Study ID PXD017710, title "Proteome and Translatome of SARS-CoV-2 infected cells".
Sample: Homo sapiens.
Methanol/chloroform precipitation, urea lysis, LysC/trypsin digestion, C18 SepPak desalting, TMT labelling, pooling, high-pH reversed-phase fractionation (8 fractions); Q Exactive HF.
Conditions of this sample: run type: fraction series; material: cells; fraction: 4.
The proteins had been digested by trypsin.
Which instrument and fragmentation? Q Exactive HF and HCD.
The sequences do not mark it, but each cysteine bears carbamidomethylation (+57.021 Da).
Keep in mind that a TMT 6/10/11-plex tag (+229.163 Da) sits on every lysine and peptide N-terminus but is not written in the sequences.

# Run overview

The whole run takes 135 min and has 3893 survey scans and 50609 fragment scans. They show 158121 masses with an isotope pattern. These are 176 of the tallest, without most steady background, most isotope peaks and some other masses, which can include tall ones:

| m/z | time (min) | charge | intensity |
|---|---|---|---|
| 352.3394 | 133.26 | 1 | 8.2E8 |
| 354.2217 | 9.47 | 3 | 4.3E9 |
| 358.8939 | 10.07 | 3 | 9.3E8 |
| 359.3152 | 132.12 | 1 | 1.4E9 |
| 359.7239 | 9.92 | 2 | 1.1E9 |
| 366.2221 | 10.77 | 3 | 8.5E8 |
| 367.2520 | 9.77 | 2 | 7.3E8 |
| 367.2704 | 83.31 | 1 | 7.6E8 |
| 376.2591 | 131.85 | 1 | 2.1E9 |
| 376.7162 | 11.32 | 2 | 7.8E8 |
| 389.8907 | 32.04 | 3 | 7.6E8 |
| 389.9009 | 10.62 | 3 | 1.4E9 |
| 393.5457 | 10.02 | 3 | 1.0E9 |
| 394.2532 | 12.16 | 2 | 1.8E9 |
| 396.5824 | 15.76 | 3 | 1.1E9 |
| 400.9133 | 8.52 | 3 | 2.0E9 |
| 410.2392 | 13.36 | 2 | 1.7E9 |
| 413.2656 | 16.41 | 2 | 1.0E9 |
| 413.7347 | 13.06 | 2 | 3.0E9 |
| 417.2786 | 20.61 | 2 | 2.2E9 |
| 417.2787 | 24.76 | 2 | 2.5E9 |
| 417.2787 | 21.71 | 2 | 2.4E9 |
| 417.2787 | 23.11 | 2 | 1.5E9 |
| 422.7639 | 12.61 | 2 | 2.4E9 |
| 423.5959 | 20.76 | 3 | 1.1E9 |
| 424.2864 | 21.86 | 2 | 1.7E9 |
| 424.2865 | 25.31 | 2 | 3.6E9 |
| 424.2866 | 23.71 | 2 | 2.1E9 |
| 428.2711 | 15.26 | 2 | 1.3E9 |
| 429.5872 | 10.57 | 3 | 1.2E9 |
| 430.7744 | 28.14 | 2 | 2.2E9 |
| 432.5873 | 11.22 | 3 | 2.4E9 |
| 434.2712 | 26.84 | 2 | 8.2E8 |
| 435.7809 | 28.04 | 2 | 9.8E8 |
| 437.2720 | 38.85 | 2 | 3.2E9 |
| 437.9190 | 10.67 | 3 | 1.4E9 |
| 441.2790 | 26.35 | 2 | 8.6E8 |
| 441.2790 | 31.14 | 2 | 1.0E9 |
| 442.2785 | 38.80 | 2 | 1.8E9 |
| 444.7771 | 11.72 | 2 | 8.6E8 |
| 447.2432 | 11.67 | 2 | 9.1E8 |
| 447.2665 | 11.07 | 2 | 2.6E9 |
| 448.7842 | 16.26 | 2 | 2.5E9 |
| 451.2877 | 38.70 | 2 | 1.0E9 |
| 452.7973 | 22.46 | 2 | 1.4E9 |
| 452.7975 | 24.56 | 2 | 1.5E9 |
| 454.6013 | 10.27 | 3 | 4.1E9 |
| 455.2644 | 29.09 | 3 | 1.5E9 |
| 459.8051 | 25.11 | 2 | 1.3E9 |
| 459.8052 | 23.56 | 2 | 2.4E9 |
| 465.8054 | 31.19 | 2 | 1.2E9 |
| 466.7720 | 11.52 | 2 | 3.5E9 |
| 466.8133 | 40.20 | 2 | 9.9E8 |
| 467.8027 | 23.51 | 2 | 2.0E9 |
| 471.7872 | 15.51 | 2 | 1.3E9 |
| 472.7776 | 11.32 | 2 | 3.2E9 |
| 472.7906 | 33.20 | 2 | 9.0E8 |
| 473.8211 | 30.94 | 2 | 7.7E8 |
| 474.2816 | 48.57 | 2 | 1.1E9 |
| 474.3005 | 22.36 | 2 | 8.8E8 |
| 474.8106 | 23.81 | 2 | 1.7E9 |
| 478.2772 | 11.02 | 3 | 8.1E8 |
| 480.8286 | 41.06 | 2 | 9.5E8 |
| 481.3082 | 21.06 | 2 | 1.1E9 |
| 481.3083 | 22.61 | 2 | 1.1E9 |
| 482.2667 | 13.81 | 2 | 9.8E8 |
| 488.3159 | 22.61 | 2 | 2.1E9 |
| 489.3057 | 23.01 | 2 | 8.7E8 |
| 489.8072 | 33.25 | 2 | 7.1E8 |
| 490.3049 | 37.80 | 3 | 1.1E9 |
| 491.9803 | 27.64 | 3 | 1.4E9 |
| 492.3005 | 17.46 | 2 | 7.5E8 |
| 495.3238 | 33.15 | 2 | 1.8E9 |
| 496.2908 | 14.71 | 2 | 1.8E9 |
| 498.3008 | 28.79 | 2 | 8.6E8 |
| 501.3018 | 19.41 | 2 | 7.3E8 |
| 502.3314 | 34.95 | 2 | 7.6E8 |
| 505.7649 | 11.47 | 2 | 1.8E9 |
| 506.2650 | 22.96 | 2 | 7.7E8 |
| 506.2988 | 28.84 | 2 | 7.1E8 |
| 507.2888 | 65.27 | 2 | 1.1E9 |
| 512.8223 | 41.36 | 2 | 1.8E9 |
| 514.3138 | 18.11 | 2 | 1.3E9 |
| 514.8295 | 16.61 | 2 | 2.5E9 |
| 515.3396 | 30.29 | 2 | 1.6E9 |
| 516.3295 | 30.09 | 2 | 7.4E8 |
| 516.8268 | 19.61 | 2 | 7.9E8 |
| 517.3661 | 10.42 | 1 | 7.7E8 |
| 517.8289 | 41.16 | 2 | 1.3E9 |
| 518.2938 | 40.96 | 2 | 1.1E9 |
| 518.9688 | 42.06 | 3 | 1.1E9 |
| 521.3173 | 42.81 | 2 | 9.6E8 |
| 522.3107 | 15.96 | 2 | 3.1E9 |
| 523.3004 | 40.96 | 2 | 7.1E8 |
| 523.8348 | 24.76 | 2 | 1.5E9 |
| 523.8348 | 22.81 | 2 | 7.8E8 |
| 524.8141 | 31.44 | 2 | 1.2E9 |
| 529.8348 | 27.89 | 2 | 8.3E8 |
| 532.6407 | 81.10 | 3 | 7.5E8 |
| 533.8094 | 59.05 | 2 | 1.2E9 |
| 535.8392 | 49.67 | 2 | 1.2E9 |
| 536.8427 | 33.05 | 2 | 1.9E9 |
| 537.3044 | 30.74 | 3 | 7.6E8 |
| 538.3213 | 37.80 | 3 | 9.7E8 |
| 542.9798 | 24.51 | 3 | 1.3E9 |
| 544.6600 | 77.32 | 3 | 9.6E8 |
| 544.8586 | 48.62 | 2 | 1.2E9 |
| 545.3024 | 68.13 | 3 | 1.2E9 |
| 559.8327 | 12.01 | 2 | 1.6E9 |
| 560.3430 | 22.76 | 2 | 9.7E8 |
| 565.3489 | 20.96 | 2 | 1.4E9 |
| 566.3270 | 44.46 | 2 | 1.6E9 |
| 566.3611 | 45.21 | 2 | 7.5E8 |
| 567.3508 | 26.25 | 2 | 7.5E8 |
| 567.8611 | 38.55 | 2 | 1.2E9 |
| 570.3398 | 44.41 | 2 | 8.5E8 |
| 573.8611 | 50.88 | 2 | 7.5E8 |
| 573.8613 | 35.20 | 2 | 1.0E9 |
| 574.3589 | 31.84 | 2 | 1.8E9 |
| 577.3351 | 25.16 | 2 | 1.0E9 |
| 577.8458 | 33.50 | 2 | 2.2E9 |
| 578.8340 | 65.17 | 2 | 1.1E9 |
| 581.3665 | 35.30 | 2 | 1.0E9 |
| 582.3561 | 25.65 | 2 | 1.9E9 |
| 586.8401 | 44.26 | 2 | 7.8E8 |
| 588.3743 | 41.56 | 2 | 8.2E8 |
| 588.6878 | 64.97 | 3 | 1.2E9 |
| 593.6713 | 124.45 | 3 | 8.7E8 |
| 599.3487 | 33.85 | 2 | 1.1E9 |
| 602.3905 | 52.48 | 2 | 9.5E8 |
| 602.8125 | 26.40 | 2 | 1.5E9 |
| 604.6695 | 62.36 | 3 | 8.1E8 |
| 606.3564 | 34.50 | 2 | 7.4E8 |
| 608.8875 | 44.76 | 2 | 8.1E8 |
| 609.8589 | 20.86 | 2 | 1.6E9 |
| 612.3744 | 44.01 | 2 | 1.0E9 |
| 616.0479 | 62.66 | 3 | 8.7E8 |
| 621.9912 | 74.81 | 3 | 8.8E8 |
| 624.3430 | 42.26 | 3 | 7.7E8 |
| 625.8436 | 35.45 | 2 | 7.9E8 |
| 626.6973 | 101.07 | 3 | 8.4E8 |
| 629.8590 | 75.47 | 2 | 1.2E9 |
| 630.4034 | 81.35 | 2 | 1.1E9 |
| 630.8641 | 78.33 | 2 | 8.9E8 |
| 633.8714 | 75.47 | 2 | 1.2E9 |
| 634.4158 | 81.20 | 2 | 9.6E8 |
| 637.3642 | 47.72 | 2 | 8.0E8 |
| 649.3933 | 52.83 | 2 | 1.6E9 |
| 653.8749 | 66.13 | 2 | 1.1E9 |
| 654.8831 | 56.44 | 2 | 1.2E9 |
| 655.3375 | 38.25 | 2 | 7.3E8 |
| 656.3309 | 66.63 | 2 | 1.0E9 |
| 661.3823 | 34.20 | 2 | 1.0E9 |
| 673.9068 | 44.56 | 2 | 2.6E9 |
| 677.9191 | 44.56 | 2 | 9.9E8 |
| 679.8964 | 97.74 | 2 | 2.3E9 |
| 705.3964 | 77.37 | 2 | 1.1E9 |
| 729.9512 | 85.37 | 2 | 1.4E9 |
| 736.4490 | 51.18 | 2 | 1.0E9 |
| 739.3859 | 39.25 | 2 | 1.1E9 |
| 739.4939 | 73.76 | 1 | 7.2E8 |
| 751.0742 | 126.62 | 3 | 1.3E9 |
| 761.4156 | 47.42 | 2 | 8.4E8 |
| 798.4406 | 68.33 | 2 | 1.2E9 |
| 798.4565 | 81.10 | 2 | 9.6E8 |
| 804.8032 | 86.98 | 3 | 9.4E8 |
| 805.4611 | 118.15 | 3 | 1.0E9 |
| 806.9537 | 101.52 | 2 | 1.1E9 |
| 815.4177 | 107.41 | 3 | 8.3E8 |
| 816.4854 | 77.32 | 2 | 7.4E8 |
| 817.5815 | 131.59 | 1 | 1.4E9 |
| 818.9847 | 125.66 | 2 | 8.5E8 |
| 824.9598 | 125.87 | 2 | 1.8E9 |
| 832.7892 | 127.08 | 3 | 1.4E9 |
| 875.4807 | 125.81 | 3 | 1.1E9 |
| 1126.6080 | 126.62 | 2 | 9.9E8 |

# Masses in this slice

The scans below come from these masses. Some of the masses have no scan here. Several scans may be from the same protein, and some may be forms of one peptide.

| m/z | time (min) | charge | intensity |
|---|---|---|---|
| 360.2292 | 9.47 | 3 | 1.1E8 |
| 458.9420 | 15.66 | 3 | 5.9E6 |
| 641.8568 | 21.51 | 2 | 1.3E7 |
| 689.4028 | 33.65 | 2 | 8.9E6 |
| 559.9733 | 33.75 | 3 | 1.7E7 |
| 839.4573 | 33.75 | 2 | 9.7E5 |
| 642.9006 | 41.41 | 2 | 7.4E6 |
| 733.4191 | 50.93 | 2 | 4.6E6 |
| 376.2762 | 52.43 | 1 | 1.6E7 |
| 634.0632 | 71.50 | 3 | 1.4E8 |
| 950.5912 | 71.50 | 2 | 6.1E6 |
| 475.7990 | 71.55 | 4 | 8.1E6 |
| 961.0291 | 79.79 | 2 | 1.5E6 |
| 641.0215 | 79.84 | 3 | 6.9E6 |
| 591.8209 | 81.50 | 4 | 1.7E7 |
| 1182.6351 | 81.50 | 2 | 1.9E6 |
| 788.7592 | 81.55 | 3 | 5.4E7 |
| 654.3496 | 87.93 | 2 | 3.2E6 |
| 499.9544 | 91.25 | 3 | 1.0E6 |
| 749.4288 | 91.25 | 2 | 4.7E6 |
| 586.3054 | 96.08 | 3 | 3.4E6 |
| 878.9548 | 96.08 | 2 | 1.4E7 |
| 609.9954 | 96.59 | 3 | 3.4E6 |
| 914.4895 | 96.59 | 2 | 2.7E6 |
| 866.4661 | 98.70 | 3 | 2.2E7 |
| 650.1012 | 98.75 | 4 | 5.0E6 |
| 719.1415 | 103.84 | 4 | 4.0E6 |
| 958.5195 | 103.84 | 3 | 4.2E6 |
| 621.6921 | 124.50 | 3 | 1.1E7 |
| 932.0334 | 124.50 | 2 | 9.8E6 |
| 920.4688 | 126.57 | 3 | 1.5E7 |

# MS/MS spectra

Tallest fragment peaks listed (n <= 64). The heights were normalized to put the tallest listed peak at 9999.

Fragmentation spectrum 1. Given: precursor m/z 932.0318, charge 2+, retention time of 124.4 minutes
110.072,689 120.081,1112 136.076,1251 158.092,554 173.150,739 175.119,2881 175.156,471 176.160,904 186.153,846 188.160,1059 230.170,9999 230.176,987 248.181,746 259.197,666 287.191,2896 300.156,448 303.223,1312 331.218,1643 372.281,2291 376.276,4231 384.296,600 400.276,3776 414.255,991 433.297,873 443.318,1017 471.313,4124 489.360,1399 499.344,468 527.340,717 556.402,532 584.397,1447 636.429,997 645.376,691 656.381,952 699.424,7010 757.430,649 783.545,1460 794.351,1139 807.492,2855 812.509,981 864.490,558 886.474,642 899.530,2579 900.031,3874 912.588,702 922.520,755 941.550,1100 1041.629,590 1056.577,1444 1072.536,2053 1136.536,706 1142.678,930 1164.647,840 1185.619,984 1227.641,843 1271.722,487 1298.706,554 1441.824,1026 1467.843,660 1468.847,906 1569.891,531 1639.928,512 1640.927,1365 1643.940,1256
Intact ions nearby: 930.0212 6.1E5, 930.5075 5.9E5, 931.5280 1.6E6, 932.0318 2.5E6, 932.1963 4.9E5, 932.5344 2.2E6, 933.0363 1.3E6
Assignments:
  376.276 y1
  489.360 y2
  636.429 y3
  807.492 y5
  922.520 y6
  1164.647 y8
  287.191 b1
  400.276 b2
  471.313 b3
  584.397 b4
  699.424 b5
  812.509 b6
  941.550 b7
  1056.577 b8
  1227.641 b10
  259.197 a1
  372.281 a2
  443.318 a3
  556.402 a4
  300.156 int(ALD)
  120.081 imm(F)
  230.170 tag ion
Assignment: GLALDLEDGNFLK
Probability correct: 0.99
From: 5'-nucleotidase domain-containing protein 1 (NT5DC1, Q5TFE4)

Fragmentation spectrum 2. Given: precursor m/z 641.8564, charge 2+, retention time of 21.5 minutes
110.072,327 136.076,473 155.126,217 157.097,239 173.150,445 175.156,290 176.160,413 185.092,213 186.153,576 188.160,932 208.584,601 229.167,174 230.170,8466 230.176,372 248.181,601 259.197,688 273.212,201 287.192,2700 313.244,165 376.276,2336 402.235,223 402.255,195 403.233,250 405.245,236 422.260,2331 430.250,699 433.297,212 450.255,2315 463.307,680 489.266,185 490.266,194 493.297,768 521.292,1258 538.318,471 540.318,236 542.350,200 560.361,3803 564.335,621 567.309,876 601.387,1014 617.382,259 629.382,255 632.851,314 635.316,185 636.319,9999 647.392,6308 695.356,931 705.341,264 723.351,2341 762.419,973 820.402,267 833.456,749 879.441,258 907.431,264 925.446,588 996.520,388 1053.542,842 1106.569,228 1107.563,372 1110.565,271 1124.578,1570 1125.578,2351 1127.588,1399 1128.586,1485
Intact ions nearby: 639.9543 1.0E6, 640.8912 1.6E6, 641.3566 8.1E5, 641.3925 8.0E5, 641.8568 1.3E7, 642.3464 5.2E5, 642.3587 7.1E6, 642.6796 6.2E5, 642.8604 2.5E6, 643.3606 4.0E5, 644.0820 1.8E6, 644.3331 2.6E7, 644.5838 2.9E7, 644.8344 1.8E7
Assignments:
  376.276 y1
  463.307 y2
  560.361 y3
  647.392 y4
  762.419 y5
  833.456 y6
  996.520 y7
  287.192 b1
  450.255 b2
  521.292 b3
  636.319 b4
  723.351 b5
  820.402 b6
  907.431 b7
  542.350 y3-H2O
  629.382 y4-H2O
  705.341 b5-H2O
  259.197 a1
  422.260 a2
  493.297 a3
  695.356 a5
  879.441 a7
  632.851 precursor-H2O++
  157.097 int(SP-CO)
  185.092 int(SP)
  136.076 imm(Y)
  230.170 tag ion
Assignment: GYADSPSK
Probability correct: 0.99
From: Adenylyl cyclase-associated protein 1 (CAP1, Q01518)

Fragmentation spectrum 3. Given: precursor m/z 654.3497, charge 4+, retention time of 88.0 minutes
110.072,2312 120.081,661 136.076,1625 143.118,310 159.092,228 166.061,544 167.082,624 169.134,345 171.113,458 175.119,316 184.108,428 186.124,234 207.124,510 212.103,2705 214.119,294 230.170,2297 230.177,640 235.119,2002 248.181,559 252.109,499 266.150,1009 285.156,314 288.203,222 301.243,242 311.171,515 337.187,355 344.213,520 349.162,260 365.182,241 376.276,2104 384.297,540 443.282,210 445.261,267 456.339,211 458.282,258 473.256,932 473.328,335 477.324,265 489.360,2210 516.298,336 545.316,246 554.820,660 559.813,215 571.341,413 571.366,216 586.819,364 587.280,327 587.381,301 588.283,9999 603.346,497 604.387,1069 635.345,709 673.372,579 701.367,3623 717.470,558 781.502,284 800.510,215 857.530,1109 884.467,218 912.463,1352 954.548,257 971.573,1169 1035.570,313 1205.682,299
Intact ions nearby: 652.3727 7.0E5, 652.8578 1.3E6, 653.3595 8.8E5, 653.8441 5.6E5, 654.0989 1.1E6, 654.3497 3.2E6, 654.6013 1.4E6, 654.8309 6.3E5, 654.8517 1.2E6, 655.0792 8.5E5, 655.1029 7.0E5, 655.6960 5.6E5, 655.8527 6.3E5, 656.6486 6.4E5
Assignments:
  376.276 y1
  489.360 y2
  604.387 y3
  717.470 y4
  1035.570 y7
  586.819 y8++
  635.345 y9++
  344.213 b1
  473.256 b2
  588.283 b3
  701.367 b4
  912.463 b6
  800.510 y5-CH4SO
  857.530 y6-CH4SO
  971.573 y7-CH4SO
  554.820 y8-CH4SO++
  1205.682 y9-CH4SO
  603.346 y9-CH4SO++
  445.261 a2
  673.372 a4
  884.467 a6
  143.118 int(VA-CO)
  171.113 int(VA)
  184.108 int(PN-CO)
  186.124 int(NV-CO)
  207.124 int(PH-CO)
  212.103 int(PN)
  214.119 int(NV)
  235.119 int(PH)
  252.109 int(HN)
  285.156 int(NVA)
  311.171 int(PNV)
  349.162 int(PHN)
  110.072 imm(H)
  136.076 imm(Y)
  230.170 tag ion
Assignment: NEDIPNVAVYPHNGM(ox)IDLK with an M+1 precursor
Probability correct: 0.99
From: Sodium/potassium-transporting ATPase subunit beta-3 (ATP1B3, P54709)

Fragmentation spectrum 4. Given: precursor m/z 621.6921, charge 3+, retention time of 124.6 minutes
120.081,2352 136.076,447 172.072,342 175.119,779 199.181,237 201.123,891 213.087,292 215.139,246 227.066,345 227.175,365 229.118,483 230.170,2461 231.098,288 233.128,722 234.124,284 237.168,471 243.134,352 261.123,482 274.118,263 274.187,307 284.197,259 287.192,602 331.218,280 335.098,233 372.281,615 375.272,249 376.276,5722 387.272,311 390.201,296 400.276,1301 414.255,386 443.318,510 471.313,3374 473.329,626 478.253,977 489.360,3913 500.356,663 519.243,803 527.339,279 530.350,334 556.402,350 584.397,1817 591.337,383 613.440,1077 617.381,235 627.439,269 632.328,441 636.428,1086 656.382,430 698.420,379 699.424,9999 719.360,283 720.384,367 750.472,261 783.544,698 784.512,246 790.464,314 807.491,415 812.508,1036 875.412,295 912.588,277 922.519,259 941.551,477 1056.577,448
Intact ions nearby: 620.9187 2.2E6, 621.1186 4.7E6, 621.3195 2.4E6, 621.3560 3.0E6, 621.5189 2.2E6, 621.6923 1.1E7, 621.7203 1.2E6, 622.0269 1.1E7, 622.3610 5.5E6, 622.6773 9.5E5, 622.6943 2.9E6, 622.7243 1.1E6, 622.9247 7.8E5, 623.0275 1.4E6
Same neutral mass as scan 1, in a different charge state and at about the same time. The peaks in common include that scan's b6, b7, b8, y1, y2, y3, y5 and y6.
Assignments:
  376.276 y1
  489.360 y2
  636.428 y3
  750.472 y4
  807.491 y5
  922.519 y6
  287.192 b1
  400.276 b2
  471.313 b3
  584.397 b4
  699.424 b5
  812.508 b6
  941.551 b7
  1056.577 b8
  790.464 y5-NH3
  372.281 a2
  443.318 a3
  556.402 a4
  784.512 a6
  172.072 int(GN)
  201.123 int(LD-CO)
  215.139 int(LE-CO)
  229.118 int(LD)
  243.134 int(LE)
  120.081 imm(F)
  230.170 tag ion
Assignment: GLALDLEDGNFLK
Probability correct: 0.99
From: 5'-nucleotidase domain-containing protein 1 (NT5DC1, Q5TFE4)

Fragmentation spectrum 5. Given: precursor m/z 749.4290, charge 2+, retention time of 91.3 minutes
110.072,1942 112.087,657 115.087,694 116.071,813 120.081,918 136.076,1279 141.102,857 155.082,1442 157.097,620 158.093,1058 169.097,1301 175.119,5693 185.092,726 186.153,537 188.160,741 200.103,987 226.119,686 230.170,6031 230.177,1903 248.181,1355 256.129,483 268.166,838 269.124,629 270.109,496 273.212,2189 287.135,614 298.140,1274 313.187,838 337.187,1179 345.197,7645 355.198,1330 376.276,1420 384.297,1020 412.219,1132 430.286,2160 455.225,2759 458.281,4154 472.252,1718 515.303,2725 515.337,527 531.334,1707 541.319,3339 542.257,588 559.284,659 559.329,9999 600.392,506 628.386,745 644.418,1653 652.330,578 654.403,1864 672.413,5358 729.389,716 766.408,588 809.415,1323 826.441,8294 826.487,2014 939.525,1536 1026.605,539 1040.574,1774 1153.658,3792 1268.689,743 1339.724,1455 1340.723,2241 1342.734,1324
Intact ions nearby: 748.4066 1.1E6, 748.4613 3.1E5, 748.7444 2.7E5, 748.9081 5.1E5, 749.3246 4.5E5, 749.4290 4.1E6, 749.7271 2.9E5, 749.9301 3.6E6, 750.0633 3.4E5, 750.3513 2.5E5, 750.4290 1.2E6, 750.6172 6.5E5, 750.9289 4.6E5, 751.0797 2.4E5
Assignments:
  175.119 y1
  472.252 y4
  559.284 y5
  729.389 y7
  826.441 y8
  939.525 y9
  1040.574 y10
  1153.658 y11
  345.197 b1
  458.281 b2
  559.329 b3
  672.413 b4
  826.487 b6
  1026.605 b8
  158.093 y1-NH3
  287.135 y2-NH3
  455.225 y4-NH3
  542.257 y5-NH3
  809.415 y8-NH3
  541.319 b3-H2O
  654.403 b4-H2O
  430.286 a2
  531.334 a3
  644.418 a4
  141.102 int(PA-CO)
  155.082 int(PG)
  157.097 int(SP-CO)
  169.097 int(PA)
  185.092 int(SP)
  256.129 int(SPA)
  268.166 int(IPG)
  298.140 int(PAE)
  355.198 int(PGLS)
  112.087 imm(R-NH3)
  230.170 tag ion
Assignment: DLTIPGLSPAER
Probability correct: 0.99
From: Acyl-CoA dehydrogenase family member 11 (ACAD11, Q709F0)

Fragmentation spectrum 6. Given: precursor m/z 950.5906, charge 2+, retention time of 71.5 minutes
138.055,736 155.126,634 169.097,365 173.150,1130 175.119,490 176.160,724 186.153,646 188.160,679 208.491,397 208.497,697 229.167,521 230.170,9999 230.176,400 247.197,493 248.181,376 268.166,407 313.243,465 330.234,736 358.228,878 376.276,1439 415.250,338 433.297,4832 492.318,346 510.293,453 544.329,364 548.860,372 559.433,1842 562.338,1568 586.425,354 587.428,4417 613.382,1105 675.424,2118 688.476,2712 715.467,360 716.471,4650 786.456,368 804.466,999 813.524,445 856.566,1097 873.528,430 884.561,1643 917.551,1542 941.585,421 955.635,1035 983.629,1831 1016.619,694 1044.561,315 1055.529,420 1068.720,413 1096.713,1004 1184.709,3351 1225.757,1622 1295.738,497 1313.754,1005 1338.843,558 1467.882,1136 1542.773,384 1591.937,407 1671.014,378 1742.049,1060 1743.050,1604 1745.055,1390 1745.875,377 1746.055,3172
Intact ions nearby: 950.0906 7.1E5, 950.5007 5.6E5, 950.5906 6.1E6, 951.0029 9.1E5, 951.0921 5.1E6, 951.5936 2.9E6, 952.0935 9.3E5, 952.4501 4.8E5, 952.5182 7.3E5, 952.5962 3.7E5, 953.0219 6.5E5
Assignments:
  376.276 y1
  433.297 y2
  562.338 y3
  675.424 y4
  804.466 y5
  917.551 y6
  1016.619 y7
  544.329 y8++
  1184.709 y9
  1313.754 y10
  587.428 b1
  716.471 b2
  813.524 b3
  884.561 b4
  983.629 b5
  492.318 b5++
  1096.713 b6
  548.860 b6++
  1225.757 b7
  613.382 b7++
  1338.843 b8
  1467.882 b9
  786.456 y5-H2O
  1295.738 y10-H2O
  559.433 a1
  688.476 a2
  856.566 a4
  955.635 a5
  1068.720 a6
  941.585 precursor-H2O++
  169.097 int(PA)
  268.166 int(PAV)
  510.293 int(PAVLE)
  230.170 tag ion
Assignment: KEPAVLELEGK
Probability correct: 0.99
From: Adenylyl cyclase-associated protein 1 (CAP1, Q01518)

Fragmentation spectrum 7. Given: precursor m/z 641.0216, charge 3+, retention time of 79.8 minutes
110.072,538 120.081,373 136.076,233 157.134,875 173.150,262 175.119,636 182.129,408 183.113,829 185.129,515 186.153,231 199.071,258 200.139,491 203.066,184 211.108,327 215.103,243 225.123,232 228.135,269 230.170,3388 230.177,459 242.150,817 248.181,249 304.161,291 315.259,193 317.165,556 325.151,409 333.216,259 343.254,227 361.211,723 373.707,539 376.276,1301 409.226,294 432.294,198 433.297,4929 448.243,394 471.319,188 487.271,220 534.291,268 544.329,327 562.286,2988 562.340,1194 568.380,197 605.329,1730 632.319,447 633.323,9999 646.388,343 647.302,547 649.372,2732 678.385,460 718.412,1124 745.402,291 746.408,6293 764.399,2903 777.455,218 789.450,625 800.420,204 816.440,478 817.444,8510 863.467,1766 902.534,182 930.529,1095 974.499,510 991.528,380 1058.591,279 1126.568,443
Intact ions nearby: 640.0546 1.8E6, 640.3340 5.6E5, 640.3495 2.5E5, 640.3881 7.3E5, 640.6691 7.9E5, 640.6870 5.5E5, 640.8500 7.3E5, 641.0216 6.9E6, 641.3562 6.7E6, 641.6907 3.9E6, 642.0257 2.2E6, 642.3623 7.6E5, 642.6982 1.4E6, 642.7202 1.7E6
Assignments:
  376.276 y1
  433.297 y2
  562.340 y3
  649.372 y4
  764.399 y5
  863.467 y6
  991.528 y7
  361.211 b1
  448.243 b2
  562.286 b3
  633.323 b4
  746.408 b5
  817.444 b6
  930.529 b7
  1058.591 b8
  544.329 y3-H2O
  974.499 y7-NH3
  800.420 b6-NH3
  333.216 a1
  534.291 a3
  605.329 a4
  718.412 a5
  789.450 a6
  902.534 a7
  157.134 int(AL-CO)
  185.129 int(AL)
  200.139 int(QV-CO)
  203.066 int(DS)
  215.103 int(VD)
  228.135 int(QV)
  242.150 int(IQ)
  230.170 tag ion
Assignment: MSNALAIQVDSEGK
Probability correct: 0.99
From: SNW domain-containing protein 1 (SNW1, Q13573)

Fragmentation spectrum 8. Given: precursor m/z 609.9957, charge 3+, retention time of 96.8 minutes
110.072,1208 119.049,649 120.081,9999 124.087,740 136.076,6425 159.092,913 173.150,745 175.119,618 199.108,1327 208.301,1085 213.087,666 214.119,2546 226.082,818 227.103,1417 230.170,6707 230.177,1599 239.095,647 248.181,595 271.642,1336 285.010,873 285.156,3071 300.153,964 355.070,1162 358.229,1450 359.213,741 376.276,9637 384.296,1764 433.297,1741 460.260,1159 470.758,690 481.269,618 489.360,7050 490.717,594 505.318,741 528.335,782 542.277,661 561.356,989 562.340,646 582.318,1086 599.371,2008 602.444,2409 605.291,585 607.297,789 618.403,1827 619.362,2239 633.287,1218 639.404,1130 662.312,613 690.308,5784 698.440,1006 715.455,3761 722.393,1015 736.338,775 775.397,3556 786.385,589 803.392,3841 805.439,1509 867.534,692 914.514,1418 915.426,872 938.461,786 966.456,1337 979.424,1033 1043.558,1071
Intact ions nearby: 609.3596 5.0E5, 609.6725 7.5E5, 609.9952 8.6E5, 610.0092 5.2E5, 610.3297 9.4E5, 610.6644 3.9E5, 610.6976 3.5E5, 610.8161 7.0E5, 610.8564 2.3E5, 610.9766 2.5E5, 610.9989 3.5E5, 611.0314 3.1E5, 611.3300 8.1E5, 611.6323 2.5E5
Assignments:
  376.276 y1
  489.360 y2
  618.403 y3
  715.455 y4
  358.229 y4++
  359.213 b1
  633.287 b3
  690.308 b4
  803.392 b5
  966.456 b6
  605.291 a3
  662.312 a4
  775.397 a5
  938.461 a6
  199.108 int(PE-CO)
  227.103 int(PE)
  120.081 imm(F)
  136.076 imm(Y)
  230.170 tag ion
Assignment: ENCGIYFPEIK
Probability correct: 0.99
From: 5'-nucleotidase domain-containing protein 1 (NT5DC1, Q5TFE4)

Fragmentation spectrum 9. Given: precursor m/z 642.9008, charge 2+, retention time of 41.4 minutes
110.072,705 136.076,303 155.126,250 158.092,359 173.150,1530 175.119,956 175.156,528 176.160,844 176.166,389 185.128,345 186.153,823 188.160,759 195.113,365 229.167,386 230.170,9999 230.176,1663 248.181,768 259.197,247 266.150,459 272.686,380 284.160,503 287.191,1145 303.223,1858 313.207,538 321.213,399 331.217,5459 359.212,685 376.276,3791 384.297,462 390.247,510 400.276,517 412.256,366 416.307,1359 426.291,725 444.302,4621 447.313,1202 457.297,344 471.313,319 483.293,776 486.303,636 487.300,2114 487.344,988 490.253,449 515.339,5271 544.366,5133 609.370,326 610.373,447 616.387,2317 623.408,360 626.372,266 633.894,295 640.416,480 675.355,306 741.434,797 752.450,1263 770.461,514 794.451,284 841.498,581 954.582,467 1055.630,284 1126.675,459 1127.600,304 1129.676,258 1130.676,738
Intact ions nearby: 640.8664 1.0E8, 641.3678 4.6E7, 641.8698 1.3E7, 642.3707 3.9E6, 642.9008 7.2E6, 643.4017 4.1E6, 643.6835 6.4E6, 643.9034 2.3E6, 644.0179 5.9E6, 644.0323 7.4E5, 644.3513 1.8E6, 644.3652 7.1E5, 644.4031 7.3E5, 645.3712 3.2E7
Assignments:
  376.276 y1
  447.313 y2
  544.366 y3
  321.213 y4++
  770.461 y5
  841.498 y6
  954.582 y7
  331.217 b1
  444.302 b2
  515.339 b3
  741.434 b5
  623.408 y4-H2O
  752.450 y5-H2O
  426.291 b2-H2O
  626.372 b4-H2O
  303.223 a1
  416.307 a2
  487.344 a3
  633.894 precursor-H2O++
  185.128 int(LA)
  195.113 int(PP)
  266.150 int(PPA)
  230.170 tag ion
Assignment: TLAEPPAK
Probability correct: 0.99
From: Nucleolar protein 6 (NOL6, Q9H6R4)

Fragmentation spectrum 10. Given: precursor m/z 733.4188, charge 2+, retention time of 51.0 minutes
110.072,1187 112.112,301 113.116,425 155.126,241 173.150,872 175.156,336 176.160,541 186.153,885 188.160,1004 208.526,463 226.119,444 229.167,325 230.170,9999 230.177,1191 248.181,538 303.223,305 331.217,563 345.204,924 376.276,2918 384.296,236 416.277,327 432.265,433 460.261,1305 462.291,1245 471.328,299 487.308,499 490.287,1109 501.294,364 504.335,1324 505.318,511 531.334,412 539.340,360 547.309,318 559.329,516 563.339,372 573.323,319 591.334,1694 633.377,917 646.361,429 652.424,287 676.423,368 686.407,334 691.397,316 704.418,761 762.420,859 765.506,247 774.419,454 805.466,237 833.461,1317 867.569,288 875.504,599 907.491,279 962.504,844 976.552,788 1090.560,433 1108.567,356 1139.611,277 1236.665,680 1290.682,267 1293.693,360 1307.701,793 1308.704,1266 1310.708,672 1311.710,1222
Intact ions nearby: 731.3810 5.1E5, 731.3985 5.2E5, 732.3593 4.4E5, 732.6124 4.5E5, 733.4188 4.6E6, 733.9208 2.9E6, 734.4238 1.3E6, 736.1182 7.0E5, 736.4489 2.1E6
Assignments:
  376.276 y1
  504.335 y2
  633.377 y3
  762.420 y4
  875.504 y5
  976.552 y6
  1139.611 y7
  490.287 b2
  591.334 b3
  704.418 b4
  833.461 b5
  962.504 b6
  1090.560 b7
  487.308 y2-NH3
  573.323 b3-H2O
  686.407 b4-H2O
  462.291 a2
  563.339 a3
  676.423 a4
  805.466 a5
  230.170 tag ion
Assignment: PYTLEEQK
Probability correct: 0.99
From: Sodium/potassium-transporting ATPase subunit beta-3 (ATP1B3, P54709)

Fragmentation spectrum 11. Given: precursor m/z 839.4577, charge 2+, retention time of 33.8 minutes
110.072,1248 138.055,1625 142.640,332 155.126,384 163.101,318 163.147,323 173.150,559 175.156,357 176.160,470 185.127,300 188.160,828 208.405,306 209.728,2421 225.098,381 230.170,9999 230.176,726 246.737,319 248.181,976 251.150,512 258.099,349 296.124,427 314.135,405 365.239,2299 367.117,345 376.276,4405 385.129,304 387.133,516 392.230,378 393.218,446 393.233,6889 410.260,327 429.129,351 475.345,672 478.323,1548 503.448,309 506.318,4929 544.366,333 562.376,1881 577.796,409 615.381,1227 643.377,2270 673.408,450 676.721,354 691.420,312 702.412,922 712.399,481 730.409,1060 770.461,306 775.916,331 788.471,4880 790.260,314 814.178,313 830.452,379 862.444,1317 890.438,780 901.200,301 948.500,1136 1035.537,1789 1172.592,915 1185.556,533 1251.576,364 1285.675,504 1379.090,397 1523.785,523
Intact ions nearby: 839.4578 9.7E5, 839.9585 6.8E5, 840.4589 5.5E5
Assignments:
  376.276 y1
  475.345 y2
  562.376 y3
  691.420 y4
  788.471 y5
  948.500 y6
  1035.537 y7
  1172.592 y8
  1285.675 y9
  393.233 b1
  506.318 b2
  643.377 b3
  730.409 b4
  890.438 b5
  544.366 y3-H2O
  673.408 y4-H2O
  770.461 y5-H2O
  577.796 y8-H2O++
  712.399 b4-H2O
  1185.556 b8-H2O
  365.239 a1
  478.323 a2
  615.381 a3
  702.412 a4
  862.444 a5
  830.452 precursor-H2O++
  225.098 int(HS)
  251.150 int(LH)
  296.124 int(PES-H2O)
  314.135 int(PES)
  367.117 int(HSC-H2O)
  385.129 int(HSC)
  387.133 int(CPE)
  110.072 imm(H)
  230.170 tag ion
Assignment: YLHSCPESVK
Probability correct: 0.99
From: 5'-nucleotidase domain-containing protein 1 (NT5DC1, Q5TFE4)

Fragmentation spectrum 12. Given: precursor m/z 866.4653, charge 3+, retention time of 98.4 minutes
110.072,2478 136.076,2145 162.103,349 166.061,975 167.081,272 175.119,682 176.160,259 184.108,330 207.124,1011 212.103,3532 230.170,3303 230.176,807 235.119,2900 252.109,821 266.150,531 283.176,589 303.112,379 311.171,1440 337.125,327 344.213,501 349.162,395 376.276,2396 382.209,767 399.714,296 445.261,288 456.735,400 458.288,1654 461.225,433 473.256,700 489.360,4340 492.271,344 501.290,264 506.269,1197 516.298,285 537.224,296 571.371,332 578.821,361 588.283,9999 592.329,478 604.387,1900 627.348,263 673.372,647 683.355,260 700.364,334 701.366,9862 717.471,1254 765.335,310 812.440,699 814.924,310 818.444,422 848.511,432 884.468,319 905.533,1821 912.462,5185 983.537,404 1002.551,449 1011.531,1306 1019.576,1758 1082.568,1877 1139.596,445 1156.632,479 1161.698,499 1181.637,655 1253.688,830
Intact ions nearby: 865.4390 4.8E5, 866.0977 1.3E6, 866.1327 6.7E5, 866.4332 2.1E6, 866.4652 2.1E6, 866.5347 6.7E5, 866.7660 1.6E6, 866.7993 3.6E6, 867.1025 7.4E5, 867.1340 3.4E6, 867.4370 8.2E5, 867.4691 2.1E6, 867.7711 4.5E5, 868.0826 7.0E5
Assignments:
  376.276 y1
  489.360 y2
  604.387 y3
  717.471 y4
  848.511 y5
  905.533 y6
  1019.576 y7
  1156.632 y8
  578.821 y8++
  1253.688 y9
  627.348 y9++
  344.213 b1
  473.256 b2
  588.283 b3
  701.366 b4
  912.462 b6
  1011.531 b7
  1082.568 b8
  1181.637 b9
  1002.551 y7-NH3
  501.290 y7-H2O++
  700.364 y10-NH3++
  683.355 b4-H2O
  445.261 a2
  673.372 a4
  884.468 a6
  983.537 a7
  184.108 int(PN-CO)
  207.124 int(PH-CO)
  212.103 int(PN)
  235.119 int(PH)
  252.109 int(HN)
  303.112 int(NGM)
  311.171 int(PNV)
  349.162 int(PHN)
  382.209 int(PNVA)
  537.224 int(PHNGM)
  110.072 imm(H)
  136.076 imm(Y)
  230.170 tag ion
Assignment: NEDIPNVAVYPHNGMIDLK
Probability correct: 0.99
From: Sodium/potassium-transporting ATPase subunit beta-3 (ATP1B3, P54709)

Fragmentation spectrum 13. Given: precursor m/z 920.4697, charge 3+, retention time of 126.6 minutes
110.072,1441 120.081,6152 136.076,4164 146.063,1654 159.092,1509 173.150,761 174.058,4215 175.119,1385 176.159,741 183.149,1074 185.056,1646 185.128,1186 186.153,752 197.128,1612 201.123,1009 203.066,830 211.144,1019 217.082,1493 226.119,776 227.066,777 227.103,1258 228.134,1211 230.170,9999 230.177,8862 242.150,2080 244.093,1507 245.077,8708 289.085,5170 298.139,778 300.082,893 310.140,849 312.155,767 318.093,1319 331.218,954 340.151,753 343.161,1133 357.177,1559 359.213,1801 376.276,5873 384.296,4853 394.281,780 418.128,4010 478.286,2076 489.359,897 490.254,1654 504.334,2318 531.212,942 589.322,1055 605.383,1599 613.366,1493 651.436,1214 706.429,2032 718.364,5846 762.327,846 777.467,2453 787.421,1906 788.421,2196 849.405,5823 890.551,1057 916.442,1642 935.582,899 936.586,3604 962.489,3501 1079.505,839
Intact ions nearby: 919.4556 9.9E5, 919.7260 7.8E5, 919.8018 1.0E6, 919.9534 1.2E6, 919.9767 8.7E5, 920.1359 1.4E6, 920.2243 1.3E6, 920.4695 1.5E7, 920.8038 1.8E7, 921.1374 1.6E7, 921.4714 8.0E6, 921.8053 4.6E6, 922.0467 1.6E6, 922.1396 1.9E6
Assignments:
  376.276 y1
  504.334 y2
  605.383 y3
  706.429 y4
  777.467 y5
  890.551 y6
  359.213 b1
  490.254 b2
  589.322 b3
  718.364 b4
  849.405 b5
  962.489 b6
  331.218 a1
  300.082 int(SDD-H2O)
  318.093 int(SDD)
  357.177 int(DLQ)
  120.081 imm(F)
  230.170 tag ion
Assignment: EMVEMLFSDDSDLQLATTQK
Probability correct: 0.99
From: Importin subunit alpha-7 (KPNA6, O60684)

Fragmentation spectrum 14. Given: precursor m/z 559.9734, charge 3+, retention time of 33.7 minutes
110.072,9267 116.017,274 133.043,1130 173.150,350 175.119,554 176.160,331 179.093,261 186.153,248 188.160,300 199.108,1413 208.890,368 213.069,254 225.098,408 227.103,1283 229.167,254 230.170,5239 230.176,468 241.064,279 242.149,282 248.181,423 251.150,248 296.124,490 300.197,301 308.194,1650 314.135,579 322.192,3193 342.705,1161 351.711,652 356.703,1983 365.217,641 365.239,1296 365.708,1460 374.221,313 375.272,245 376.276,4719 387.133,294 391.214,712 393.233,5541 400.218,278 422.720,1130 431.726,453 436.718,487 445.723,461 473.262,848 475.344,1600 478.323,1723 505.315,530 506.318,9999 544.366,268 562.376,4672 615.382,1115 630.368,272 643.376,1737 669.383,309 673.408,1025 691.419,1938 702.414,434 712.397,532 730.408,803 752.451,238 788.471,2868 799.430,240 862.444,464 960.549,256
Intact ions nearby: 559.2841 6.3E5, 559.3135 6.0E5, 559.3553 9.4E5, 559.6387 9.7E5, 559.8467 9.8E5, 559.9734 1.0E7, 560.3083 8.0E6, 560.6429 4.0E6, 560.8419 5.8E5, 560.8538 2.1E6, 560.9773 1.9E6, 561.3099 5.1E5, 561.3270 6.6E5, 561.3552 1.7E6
Same neutral mass as scan 11, in a different charge state and at about the same time. Shared peaks include scan 11's b2, b3, b4, y1, y2, y3, y4 and y5.
Assignments:
  376.276 y1
  475.344 y2
  562.376 y3
  691.419 y4
  788.471 y5
  393.233 b1
  506.318 b2
  643.376 b3
  322.192 b3++
  730.408 b4
  365.708 b4++
  445.723 b5++
  544.366 y3-H2O
  673.408 y4-H2O
  712.397 b4-H2O
  356.703 b4-H2O++
  436.718 b5-H2O++
  365.239 a1
  478.323 a2
  615.382 a3
  702.414 a4
  199.108 int(PE-CO)
  225.098 int(HS)
  227.103 int(PE)
  251.150 int(LH)
  296.124 int(PES-H2O)
  314.135 int(PES)
  387.133 int(CPE)
  110.072 imm(H)
  133.043 imm(C(cam))
  230.170 tag ion
Assignment: YLHSCPESVK
Probability correct: 0.99
From: 5'-nucleotidase domain-containing protein 1 (NT5DC1, Q5TFE4)

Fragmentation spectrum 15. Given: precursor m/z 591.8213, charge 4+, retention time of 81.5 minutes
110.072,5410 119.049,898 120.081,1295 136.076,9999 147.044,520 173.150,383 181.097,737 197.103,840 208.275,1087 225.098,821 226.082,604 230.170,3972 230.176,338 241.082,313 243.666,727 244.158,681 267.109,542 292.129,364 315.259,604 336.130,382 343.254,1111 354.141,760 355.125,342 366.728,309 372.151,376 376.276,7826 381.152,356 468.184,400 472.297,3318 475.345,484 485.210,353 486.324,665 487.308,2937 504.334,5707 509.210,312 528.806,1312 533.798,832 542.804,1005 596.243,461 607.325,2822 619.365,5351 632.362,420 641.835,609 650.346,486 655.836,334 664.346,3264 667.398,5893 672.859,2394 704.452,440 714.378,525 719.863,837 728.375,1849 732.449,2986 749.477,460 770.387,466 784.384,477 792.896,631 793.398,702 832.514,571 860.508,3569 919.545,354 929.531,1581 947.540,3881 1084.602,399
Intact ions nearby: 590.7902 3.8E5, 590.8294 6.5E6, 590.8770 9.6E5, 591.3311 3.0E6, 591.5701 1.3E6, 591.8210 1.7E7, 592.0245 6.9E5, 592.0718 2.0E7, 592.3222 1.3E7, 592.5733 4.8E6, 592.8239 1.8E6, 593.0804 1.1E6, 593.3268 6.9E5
Assignments:
  376.276 y1
  504.334 y2
  667.398 y3
  343.254 b1
  472.297 b2
  619.365 b3
  732.449 b4
  860.508 b5
  947.540 b6
  1084.602 b7
  542.804 b7++
  607.325 b8++
  664.346 b9++
  728.375 b10++
  792.896 b11++
  486.324 y2-H2O
  487.308 y2-NH3
  244.158 y2-NH3++
  929.531 b6-H2O
  533.798 b7-H2O++
  655.836 b9-NH3++
  719.863 b10-NH3++
  784.384 b11-NH3++
  315.259 a1
  704.452 a4
  832.514 a5
  919.545 a6
  197.103 int(SH-CO)
  225.098 int(SH)
  267.109 int(HE)
  292.129 int(YQ)
  336.130 int(SHE-H2O)
  354.141 int(SHE)
  372.151 int(ENQ)
  381.152 int(HEN)
  468.184 int(SHEN)
  509.210 int(HENQ)
  110.072 imm(H)
  120.081 imm(F)
  136.076 imm(Y)
  230.170 tag ion
  793.398 b11++ isotope
Assignment: IEFLQSHENQEIYQK
Probability correct: 0.99
From: Importin subunit alpha-7 (KPNA6, O60684) (or a close relative)

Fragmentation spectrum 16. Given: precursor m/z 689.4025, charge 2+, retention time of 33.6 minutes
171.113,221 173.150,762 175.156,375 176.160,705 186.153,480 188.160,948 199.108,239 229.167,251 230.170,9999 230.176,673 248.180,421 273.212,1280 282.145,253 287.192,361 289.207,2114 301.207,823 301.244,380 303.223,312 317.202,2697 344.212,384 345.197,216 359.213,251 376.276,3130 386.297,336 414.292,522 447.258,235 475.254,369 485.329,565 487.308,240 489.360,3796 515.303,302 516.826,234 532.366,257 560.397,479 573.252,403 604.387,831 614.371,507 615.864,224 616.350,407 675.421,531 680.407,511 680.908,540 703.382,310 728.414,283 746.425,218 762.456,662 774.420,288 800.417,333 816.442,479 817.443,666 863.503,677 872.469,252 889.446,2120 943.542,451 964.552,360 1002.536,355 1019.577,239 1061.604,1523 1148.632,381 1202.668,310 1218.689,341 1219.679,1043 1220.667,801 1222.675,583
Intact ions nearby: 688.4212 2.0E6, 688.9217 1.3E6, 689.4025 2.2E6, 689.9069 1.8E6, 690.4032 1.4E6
Assignments:
  376.276 y1
  489.360 y2
  604.387 y3
  675.421 y4
  762.456 y5
  863.503 y6
  964.552 y7
  1061.604 y8
  317.202 b1
  515.303 b3
  616.350 b4
  703.382 b5
  774.420 b6
  889.446 b7
  1002.536 b8
  289.207 a1
  487.308 a3
  746.425 a6
  171.113 int(PT-CO)
  199.108 int(PT)
  573.252 int(PTTSAD)
  230.170 tag ion
Assignment: SPTTSADLK
Probability correct: 0.99
From: Breast carcinoma-amplified sequence 1 (BCAS1, O75363)

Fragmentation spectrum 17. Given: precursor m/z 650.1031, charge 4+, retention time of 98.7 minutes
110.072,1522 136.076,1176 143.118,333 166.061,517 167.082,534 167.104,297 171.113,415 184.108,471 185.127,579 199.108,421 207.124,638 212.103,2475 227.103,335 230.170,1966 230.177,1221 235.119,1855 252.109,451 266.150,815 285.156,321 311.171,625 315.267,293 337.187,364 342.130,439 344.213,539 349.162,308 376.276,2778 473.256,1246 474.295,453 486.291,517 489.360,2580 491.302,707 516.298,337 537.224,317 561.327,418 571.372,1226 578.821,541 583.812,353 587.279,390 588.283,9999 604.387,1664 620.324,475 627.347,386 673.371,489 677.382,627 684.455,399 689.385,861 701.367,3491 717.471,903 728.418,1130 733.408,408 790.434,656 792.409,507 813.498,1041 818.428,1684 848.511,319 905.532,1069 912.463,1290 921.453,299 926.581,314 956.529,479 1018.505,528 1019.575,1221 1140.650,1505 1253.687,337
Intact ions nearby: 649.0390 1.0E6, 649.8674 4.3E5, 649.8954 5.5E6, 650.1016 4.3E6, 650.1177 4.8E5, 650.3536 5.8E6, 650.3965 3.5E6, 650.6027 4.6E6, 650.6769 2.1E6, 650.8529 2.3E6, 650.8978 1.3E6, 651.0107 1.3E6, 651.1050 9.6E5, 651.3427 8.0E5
The same neutral mass as scan 12, in a different charge state and at about the same time. Recurring here: scan 12's y3, y4, y5, y6, y7, y8++, y9 and y9++.
Assignments:
  376.276 y1
  489.360 y2
  604.387 y3
  717.471 y4
  848.511 y5
  905.532 y6
  1019.575 y7
  578.821 y8++
  1253.687 y9
  627.347 y9++
  344.213 b1
  473.256 b2
  588.283 b3
  701.367 b4
  912.463 b6
  673.371 a4
  143.118 int(VA-CO)
  171.113 int(VA)
  184.108 int(PN-CO)
  207.124 int(PH-CO)
  212.103 int(PN)
  235.119 int(PH)
  252.109 int(HN)
  285.156 int(NVA)
  311.171 int(PNV)
  349.162 int(PHN)
  537.224 int(PHNGM)
  110.072 imm(H)
  136.076 imm(Y)
  230.170 tag ion
Assignment: NEDIPNVAVYPHNGMIDLK
Probability correct: 0.99
From: Sodium/potassium-transporting ATPase subunit beta-3 (ATP1B3, P54709)

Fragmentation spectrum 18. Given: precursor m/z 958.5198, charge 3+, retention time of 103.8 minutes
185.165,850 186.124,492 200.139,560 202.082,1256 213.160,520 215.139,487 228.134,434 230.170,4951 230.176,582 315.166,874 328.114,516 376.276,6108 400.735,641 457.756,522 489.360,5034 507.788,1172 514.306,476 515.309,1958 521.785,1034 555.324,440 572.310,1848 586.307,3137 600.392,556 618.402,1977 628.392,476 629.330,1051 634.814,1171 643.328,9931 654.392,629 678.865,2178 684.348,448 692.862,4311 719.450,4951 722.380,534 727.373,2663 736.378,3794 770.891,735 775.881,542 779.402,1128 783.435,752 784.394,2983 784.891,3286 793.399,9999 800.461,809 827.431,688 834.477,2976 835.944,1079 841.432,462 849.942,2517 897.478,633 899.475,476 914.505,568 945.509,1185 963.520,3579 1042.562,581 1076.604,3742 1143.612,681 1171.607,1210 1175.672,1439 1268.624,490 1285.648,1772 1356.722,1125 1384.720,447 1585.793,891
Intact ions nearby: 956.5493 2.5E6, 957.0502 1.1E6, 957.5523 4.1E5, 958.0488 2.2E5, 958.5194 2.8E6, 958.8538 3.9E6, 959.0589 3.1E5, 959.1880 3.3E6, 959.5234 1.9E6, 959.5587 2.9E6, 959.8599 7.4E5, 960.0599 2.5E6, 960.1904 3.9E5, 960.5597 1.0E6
Assignments:
  376.276 y1
  489.360 y2
  618.402 y3
  719.450 y4
  834.477 y5
  963.520 y6
  1076.604 y7
  1175.672 y8
  800.461 b4
  400.735 b4++
  914.505 b5
  457.756 b5++
  1042.562 b6
  521.785 b6++
  1171.607 b7
  586.307 b7++
  1285.648 b8
  643.328 b8++
  1384.720 b9
  692.862 b9++
  736.378 b10++
  1585.793 b11
  793.399 b11++
  849.942 b12++
  899.475 b13++
  600.392 y3-H2O
  945.509 y6-H2O
  555.324 b2-NH3
  654.392 b3-NH3
  783.435 b4-NH3
  897.478 b5-NH3
  1268.624 b8-NH3
  634.814 b8-NH3++
  684.348 b9-NH3++
  727.373 b10-H2O++
  784.394 b11-H2O++
  784.891 b11-NH3++
  841.432 b12-NH3++
  1143.612 a7
  1356.722 a9
  185.165 int(LV-CO)
  200.139 int(NL-CO)
  202.082 int(SN)
  213.160 int(LV)
  228.134 int(NL)
  315.166 int(SNL)
  230.170 tag ion
Assignment: WRVENQENVSNLVIEDTELK
Probability correct: 0.99
From: Adenylyl cyclase-associated protein 1 (CAP1, Q01518)

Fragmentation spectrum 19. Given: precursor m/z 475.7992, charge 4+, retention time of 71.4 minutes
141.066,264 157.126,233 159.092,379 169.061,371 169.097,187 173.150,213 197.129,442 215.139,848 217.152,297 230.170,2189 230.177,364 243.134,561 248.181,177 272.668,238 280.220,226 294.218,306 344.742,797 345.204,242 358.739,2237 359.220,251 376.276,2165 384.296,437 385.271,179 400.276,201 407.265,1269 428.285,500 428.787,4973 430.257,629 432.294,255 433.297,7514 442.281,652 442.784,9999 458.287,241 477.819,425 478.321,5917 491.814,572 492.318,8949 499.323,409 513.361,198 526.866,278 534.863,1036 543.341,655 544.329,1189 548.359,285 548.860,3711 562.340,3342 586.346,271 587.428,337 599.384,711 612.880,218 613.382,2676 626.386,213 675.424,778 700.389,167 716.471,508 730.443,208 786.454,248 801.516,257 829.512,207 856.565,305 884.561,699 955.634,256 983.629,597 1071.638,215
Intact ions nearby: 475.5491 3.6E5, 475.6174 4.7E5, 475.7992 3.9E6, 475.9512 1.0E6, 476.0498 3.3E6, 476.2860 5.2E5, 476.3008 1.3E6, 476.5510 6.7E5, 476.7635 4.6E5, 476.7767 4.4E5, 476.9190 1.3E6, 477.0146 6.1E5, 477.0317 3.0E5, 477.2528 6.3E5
The same neutral mass as scan 6, in a different charge state and at about the same time. The peaks in common include scan 6's b5++, b6++, b7++, y1, y2, y3, y4 and y8++.
Assignments:
  376.276 y1
  433.297 y2
  217.152 y2++
  562.340 y3
  675.424 y4
  544.329 y8++
  587.428 b1
  294.218 b1++
  716.471 b2
  358.739 b2++
  407.265 b3++
  884.561 b4
  442.784 b4++
  983.629 b5
  492.318 b5++
  548.860 b6++
  613.382 b7++
  272.668 y3-H2O++
  786.454 y5-H2O
  856.565 a4
  955.634 a5
  169.097 int(PA)
  215.139 int(LE-CO)
  243.134 int(LE)
  230.170 tag ion
Assignment: KEPAVLELEGK
Probability correct: 0.99
From: Adenylyl cyclase-associated protein 1 (CAP1, Q01518)

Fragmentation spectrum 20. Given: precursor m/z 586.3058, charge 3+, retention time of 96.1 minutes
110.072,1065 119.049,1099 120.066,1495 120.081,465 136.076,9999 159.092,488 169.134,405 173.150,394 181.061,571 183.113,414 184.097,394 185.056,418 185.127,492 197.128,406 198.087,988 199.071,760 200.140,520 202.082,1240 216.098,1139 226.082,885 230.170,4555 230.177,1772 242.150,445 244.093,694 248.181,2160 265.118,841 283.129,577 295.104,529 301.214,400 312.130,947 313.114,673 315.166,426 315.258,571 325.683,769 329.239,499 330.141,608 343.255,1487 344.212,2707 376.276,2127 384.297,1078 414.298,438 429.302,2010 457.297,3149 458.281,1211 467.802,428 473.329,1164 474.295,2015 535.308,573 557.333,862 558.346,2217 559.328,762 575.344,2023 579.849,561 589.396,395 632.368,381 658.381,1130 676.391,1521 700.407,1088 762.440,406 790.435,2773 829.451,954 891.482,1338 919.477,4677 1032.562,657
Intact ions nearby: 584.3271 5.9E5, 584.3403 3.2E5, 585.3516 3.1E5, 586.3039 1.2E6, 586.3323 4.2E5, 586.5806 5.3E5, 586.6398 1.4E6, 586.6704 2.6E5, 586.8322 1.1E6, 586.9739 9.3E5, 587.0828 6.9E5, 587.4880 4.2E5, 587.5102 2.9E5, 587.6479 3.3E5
Assignments:
  120.066 y1
  283.129 y2
  343.255 b1
  474.295 b2
  575.344 b3
  676.391 b4
  790.435 b5
  919.477 b6
  1032.562 b7
  265.118 y2-H2O
  557.333 b3-H2O
  658.381 b4-H2O
  315.258 a1
  762.440 a5
  891.482 a6
  312.130 int(QSN-H2O)
  315.166 int(SNI)
  330.141 int(QSN)
  136.076 imm(Y)
  230.170 tag ion
Assignment: LMTTNEIQSNIYT
Probability correct: 0.99
From: Proteasome assembly chaperone 1 (PSMG1, O95456)

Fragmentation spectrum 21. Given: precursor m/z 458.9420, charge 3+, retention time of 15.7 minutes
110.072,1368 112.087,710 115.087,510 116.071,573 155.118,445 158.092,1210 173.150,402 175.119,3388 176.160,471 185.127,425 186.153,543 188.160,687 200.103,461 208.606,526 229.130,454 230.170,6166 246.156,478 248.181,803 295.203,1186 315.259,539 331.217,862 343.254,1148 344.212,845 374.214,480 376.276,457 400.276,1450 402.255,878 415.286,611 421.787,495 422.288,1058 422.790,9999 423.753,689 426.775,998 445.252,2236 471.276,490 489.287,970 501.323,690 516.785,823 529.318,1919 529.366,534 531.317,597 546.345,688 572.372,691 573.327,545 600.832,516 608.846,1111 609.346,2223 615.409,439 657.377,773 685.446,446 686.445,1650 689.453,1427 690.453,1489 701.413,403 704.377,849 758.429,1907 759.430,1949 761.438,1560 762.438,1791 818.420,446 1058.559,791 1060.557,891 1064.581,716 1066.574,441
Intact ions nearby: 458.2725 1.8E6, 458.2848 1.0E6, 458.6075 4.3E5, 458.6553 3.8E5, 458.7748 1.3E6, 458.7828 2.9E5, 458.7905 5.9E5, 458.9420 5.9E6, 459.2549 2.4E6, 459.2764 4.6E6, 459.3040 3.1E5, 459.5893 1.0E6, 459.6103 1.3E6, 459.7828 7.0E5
Assignments:
  175.119 y1
  295.203 y3++
  423.753 y5++
  516.785 y7++
  343.254 b1
  400.276 b2
  529.318 b3
  657.377 b4
  158.092 y1-NH3
  572.372 y3-NH3
  701.413 y4-NH3
  315.259 a1
  501.323 a3
  112.087 imm(R-NH3)
  230.170 tag ion
Assignment: LGEQEGKR
Probability correct: 0.99
From: Importin subunit alpha-7 (KPNA6, O60684)

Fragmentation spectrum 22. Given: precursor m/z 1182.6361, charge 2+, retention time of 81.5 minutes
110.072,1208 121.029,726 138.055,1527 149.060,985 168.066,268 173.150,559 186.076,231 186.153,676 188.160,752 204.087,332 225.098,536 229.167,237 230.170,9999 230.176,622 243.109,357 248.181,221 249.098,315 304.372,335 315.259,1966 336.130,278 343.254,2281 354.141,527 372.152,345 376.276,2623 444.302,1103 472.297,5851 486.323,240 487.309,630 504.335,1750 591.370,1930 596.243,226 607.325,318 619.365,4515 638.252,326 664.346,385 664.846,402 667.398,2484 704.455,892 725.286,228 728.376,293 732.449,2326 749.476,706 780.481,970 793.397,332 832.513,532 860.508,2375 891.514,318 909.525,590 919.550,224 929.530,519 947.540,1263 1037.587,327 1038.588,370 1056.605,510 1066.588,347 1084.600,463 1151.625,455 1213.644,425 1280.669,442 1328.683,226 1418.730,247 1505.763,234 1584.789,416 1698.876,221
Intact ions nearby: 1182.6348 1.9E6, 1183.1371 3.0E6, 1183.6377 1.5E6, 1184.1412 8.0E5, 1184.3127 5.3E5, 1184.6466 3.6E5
Same neutral mass as scan 15, at another charge and at about the same time. The peaks in common include that scan's b6, b7, b8++, b9++, b10++, y1, y2 and y3.
Assignments:
  376.276 y1
  504.335 y2
  667.398 y3
  780.481 y4
  909.525 y5
  1037.587 y6
  1151.625 y7
  1280.669 y8
  343.254 b1
  472.297 b2
  619.365 b3
  732.449 b4
  860.508 b5
  947.540 b6
  1084.600 b7
  1213.644 b8
  607.325 b8++
  664.346 b9++
  728.376 b10++
  1584.789 b11
  486.323 y2-H2O
  487.309 y2-NH3
  891.514 y5-H2O
  929.530 b6-H2O
  1066.588 b7-H2O
  315.259 a1
  444.302 a2
  591.370 a3
  704.455 a4
  832.513 a5
  919.550 a6
  1056.605 a7
  225.098 int(SH)
  243.109 int(NQ)
  336.130 int(SHE-H2O)
  354.141 int(SHE)
  372.152 int(ENQ)
  110.072 imm(H)
  230.170 tag ion
  664.846 b9++ isotope
  1038.588 y6 isotope
Assignment: IEFLQSHENQEIYQK
Probability correct: 0.99
From: Importin subunit alpha-7 (KPNA6, O60684) (or a close relative)

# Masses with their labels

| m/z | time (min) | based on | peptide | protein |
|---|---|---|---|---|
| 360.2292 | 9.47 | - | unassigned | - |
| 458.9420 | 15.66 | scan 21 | LGEQEGKR | KPNA6 |
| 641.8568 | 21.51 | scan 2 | GYADSPSK | CAP1 |
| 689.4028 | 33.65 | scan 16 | SPTTSADLK | BCAS1 |
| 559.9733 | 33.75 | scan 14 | YLHSCPESVK | NT5DC1 |
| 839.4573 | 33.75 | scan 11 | YLHSCPESVK | NT5DC1 |
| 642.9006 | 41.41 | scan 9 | TLAEPPAK | NOL6 |
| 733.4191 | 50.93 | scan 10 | PYTLEEQK | ATP1B3 |
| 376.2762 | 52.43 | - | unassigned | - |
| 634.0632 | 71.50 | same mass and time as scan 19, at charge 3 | KEPAVLELEGK | CAP1 |
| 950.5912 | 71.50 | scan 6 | KEPAVLELEGK | CAP1 |
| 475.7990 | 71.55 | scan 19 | KEPAVLELEGK | CAP1 |
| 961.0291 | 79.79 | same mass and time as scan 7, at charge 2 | MSNALAIQVDSEGK | SNW1 |
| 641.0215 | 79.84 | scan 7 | MSNALAIQVDSEGK | SNW1 |
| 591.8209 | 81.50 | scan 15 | IEFLQSHENQEIYQK | KPNA6 (or a close relative) |
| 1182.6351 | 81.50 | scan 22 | IEFLQSHENQEIYQK | KPNA6 (or a close relative) |
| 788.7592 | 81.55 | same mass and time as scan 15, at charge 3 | IEFLQSHENQEIYQK | KPNA6 (or a close relative) |
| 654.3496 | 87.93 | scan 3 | NEDIPNVAVYPHNGM(ox)IDLK with an M+1 precursor | ATP1B3 |
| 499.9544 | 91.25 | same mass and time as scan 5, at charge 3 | DLTIPGLSPAER | ACAD11 |
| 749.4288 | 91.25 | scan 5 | DLTIPGLSPAER | ACAD11 |
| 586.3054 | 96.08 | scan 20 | LMTTNEIQSNIYT | PSMG1 |
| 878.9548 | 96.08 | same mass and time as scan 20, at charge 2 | LMTTNEIQSNIYT | PSMG1 |
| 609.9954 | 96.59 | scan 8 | ENCGIYFPEIK | NT5DC1 |
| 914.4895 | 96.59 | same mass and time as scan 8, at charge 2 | ENCGIYFPEIK | NT5DC1 |
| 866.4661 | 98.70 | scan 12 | NEDIPNVAVYPHNGMIDLK | ATP1B3 |
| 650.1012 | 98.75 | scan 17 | NEDIPNVAVYPHNGMIDLK | ATP1B3 |
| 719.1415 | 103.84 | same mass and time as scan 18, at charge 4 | WRVENQENVSNLVIEDTELK | CAP1 |
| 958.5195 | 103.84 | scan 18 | WRVENQENVSNLVIEDTELK | CAP1 |
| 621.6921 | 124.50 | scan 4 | GLALDLEDGNFLK | NT5DC1 |
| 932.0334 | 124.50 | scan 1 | GLALDLEDGNFLK | NT5DC1 |
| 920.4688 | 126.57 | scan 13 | EMVEMLFSDDSDLQLATTQK | KPNA6 |

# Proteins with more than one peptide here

- Scans 1, 4, 8, 11 and 14: 3 peptides of 5'-nucleotidase domain-containing protein 1 (NT5DC1, Q5TFE4). These scans cover residues 65-77, 177-187 and 193-202 of its 455 residues.
- Scans 2, 6, 18 and 19: 3 peptides of Adenylyl cyclase-associated protein 1 (CAP1, Q01518). These scans cover residues 30-37, 317-327 and 329-348 of its 475 residues.
- Scans 3, 10, 12 and 17: 2 peptides of Sodium/potassium-transporting ATPase subunit beta-3 (ATP1B3, P54709). These scans cover residues 116-123 and 195-213 of its 279 residues.
- Scans 13, 15, 21 and 22: 3 peptides of Importin subunit alpha-7 (KPNA6, O60684). These scans cover residues 84-103, 451-458 and 479-493 of its 536 residues. 1 of the peptides could also come from a close relative.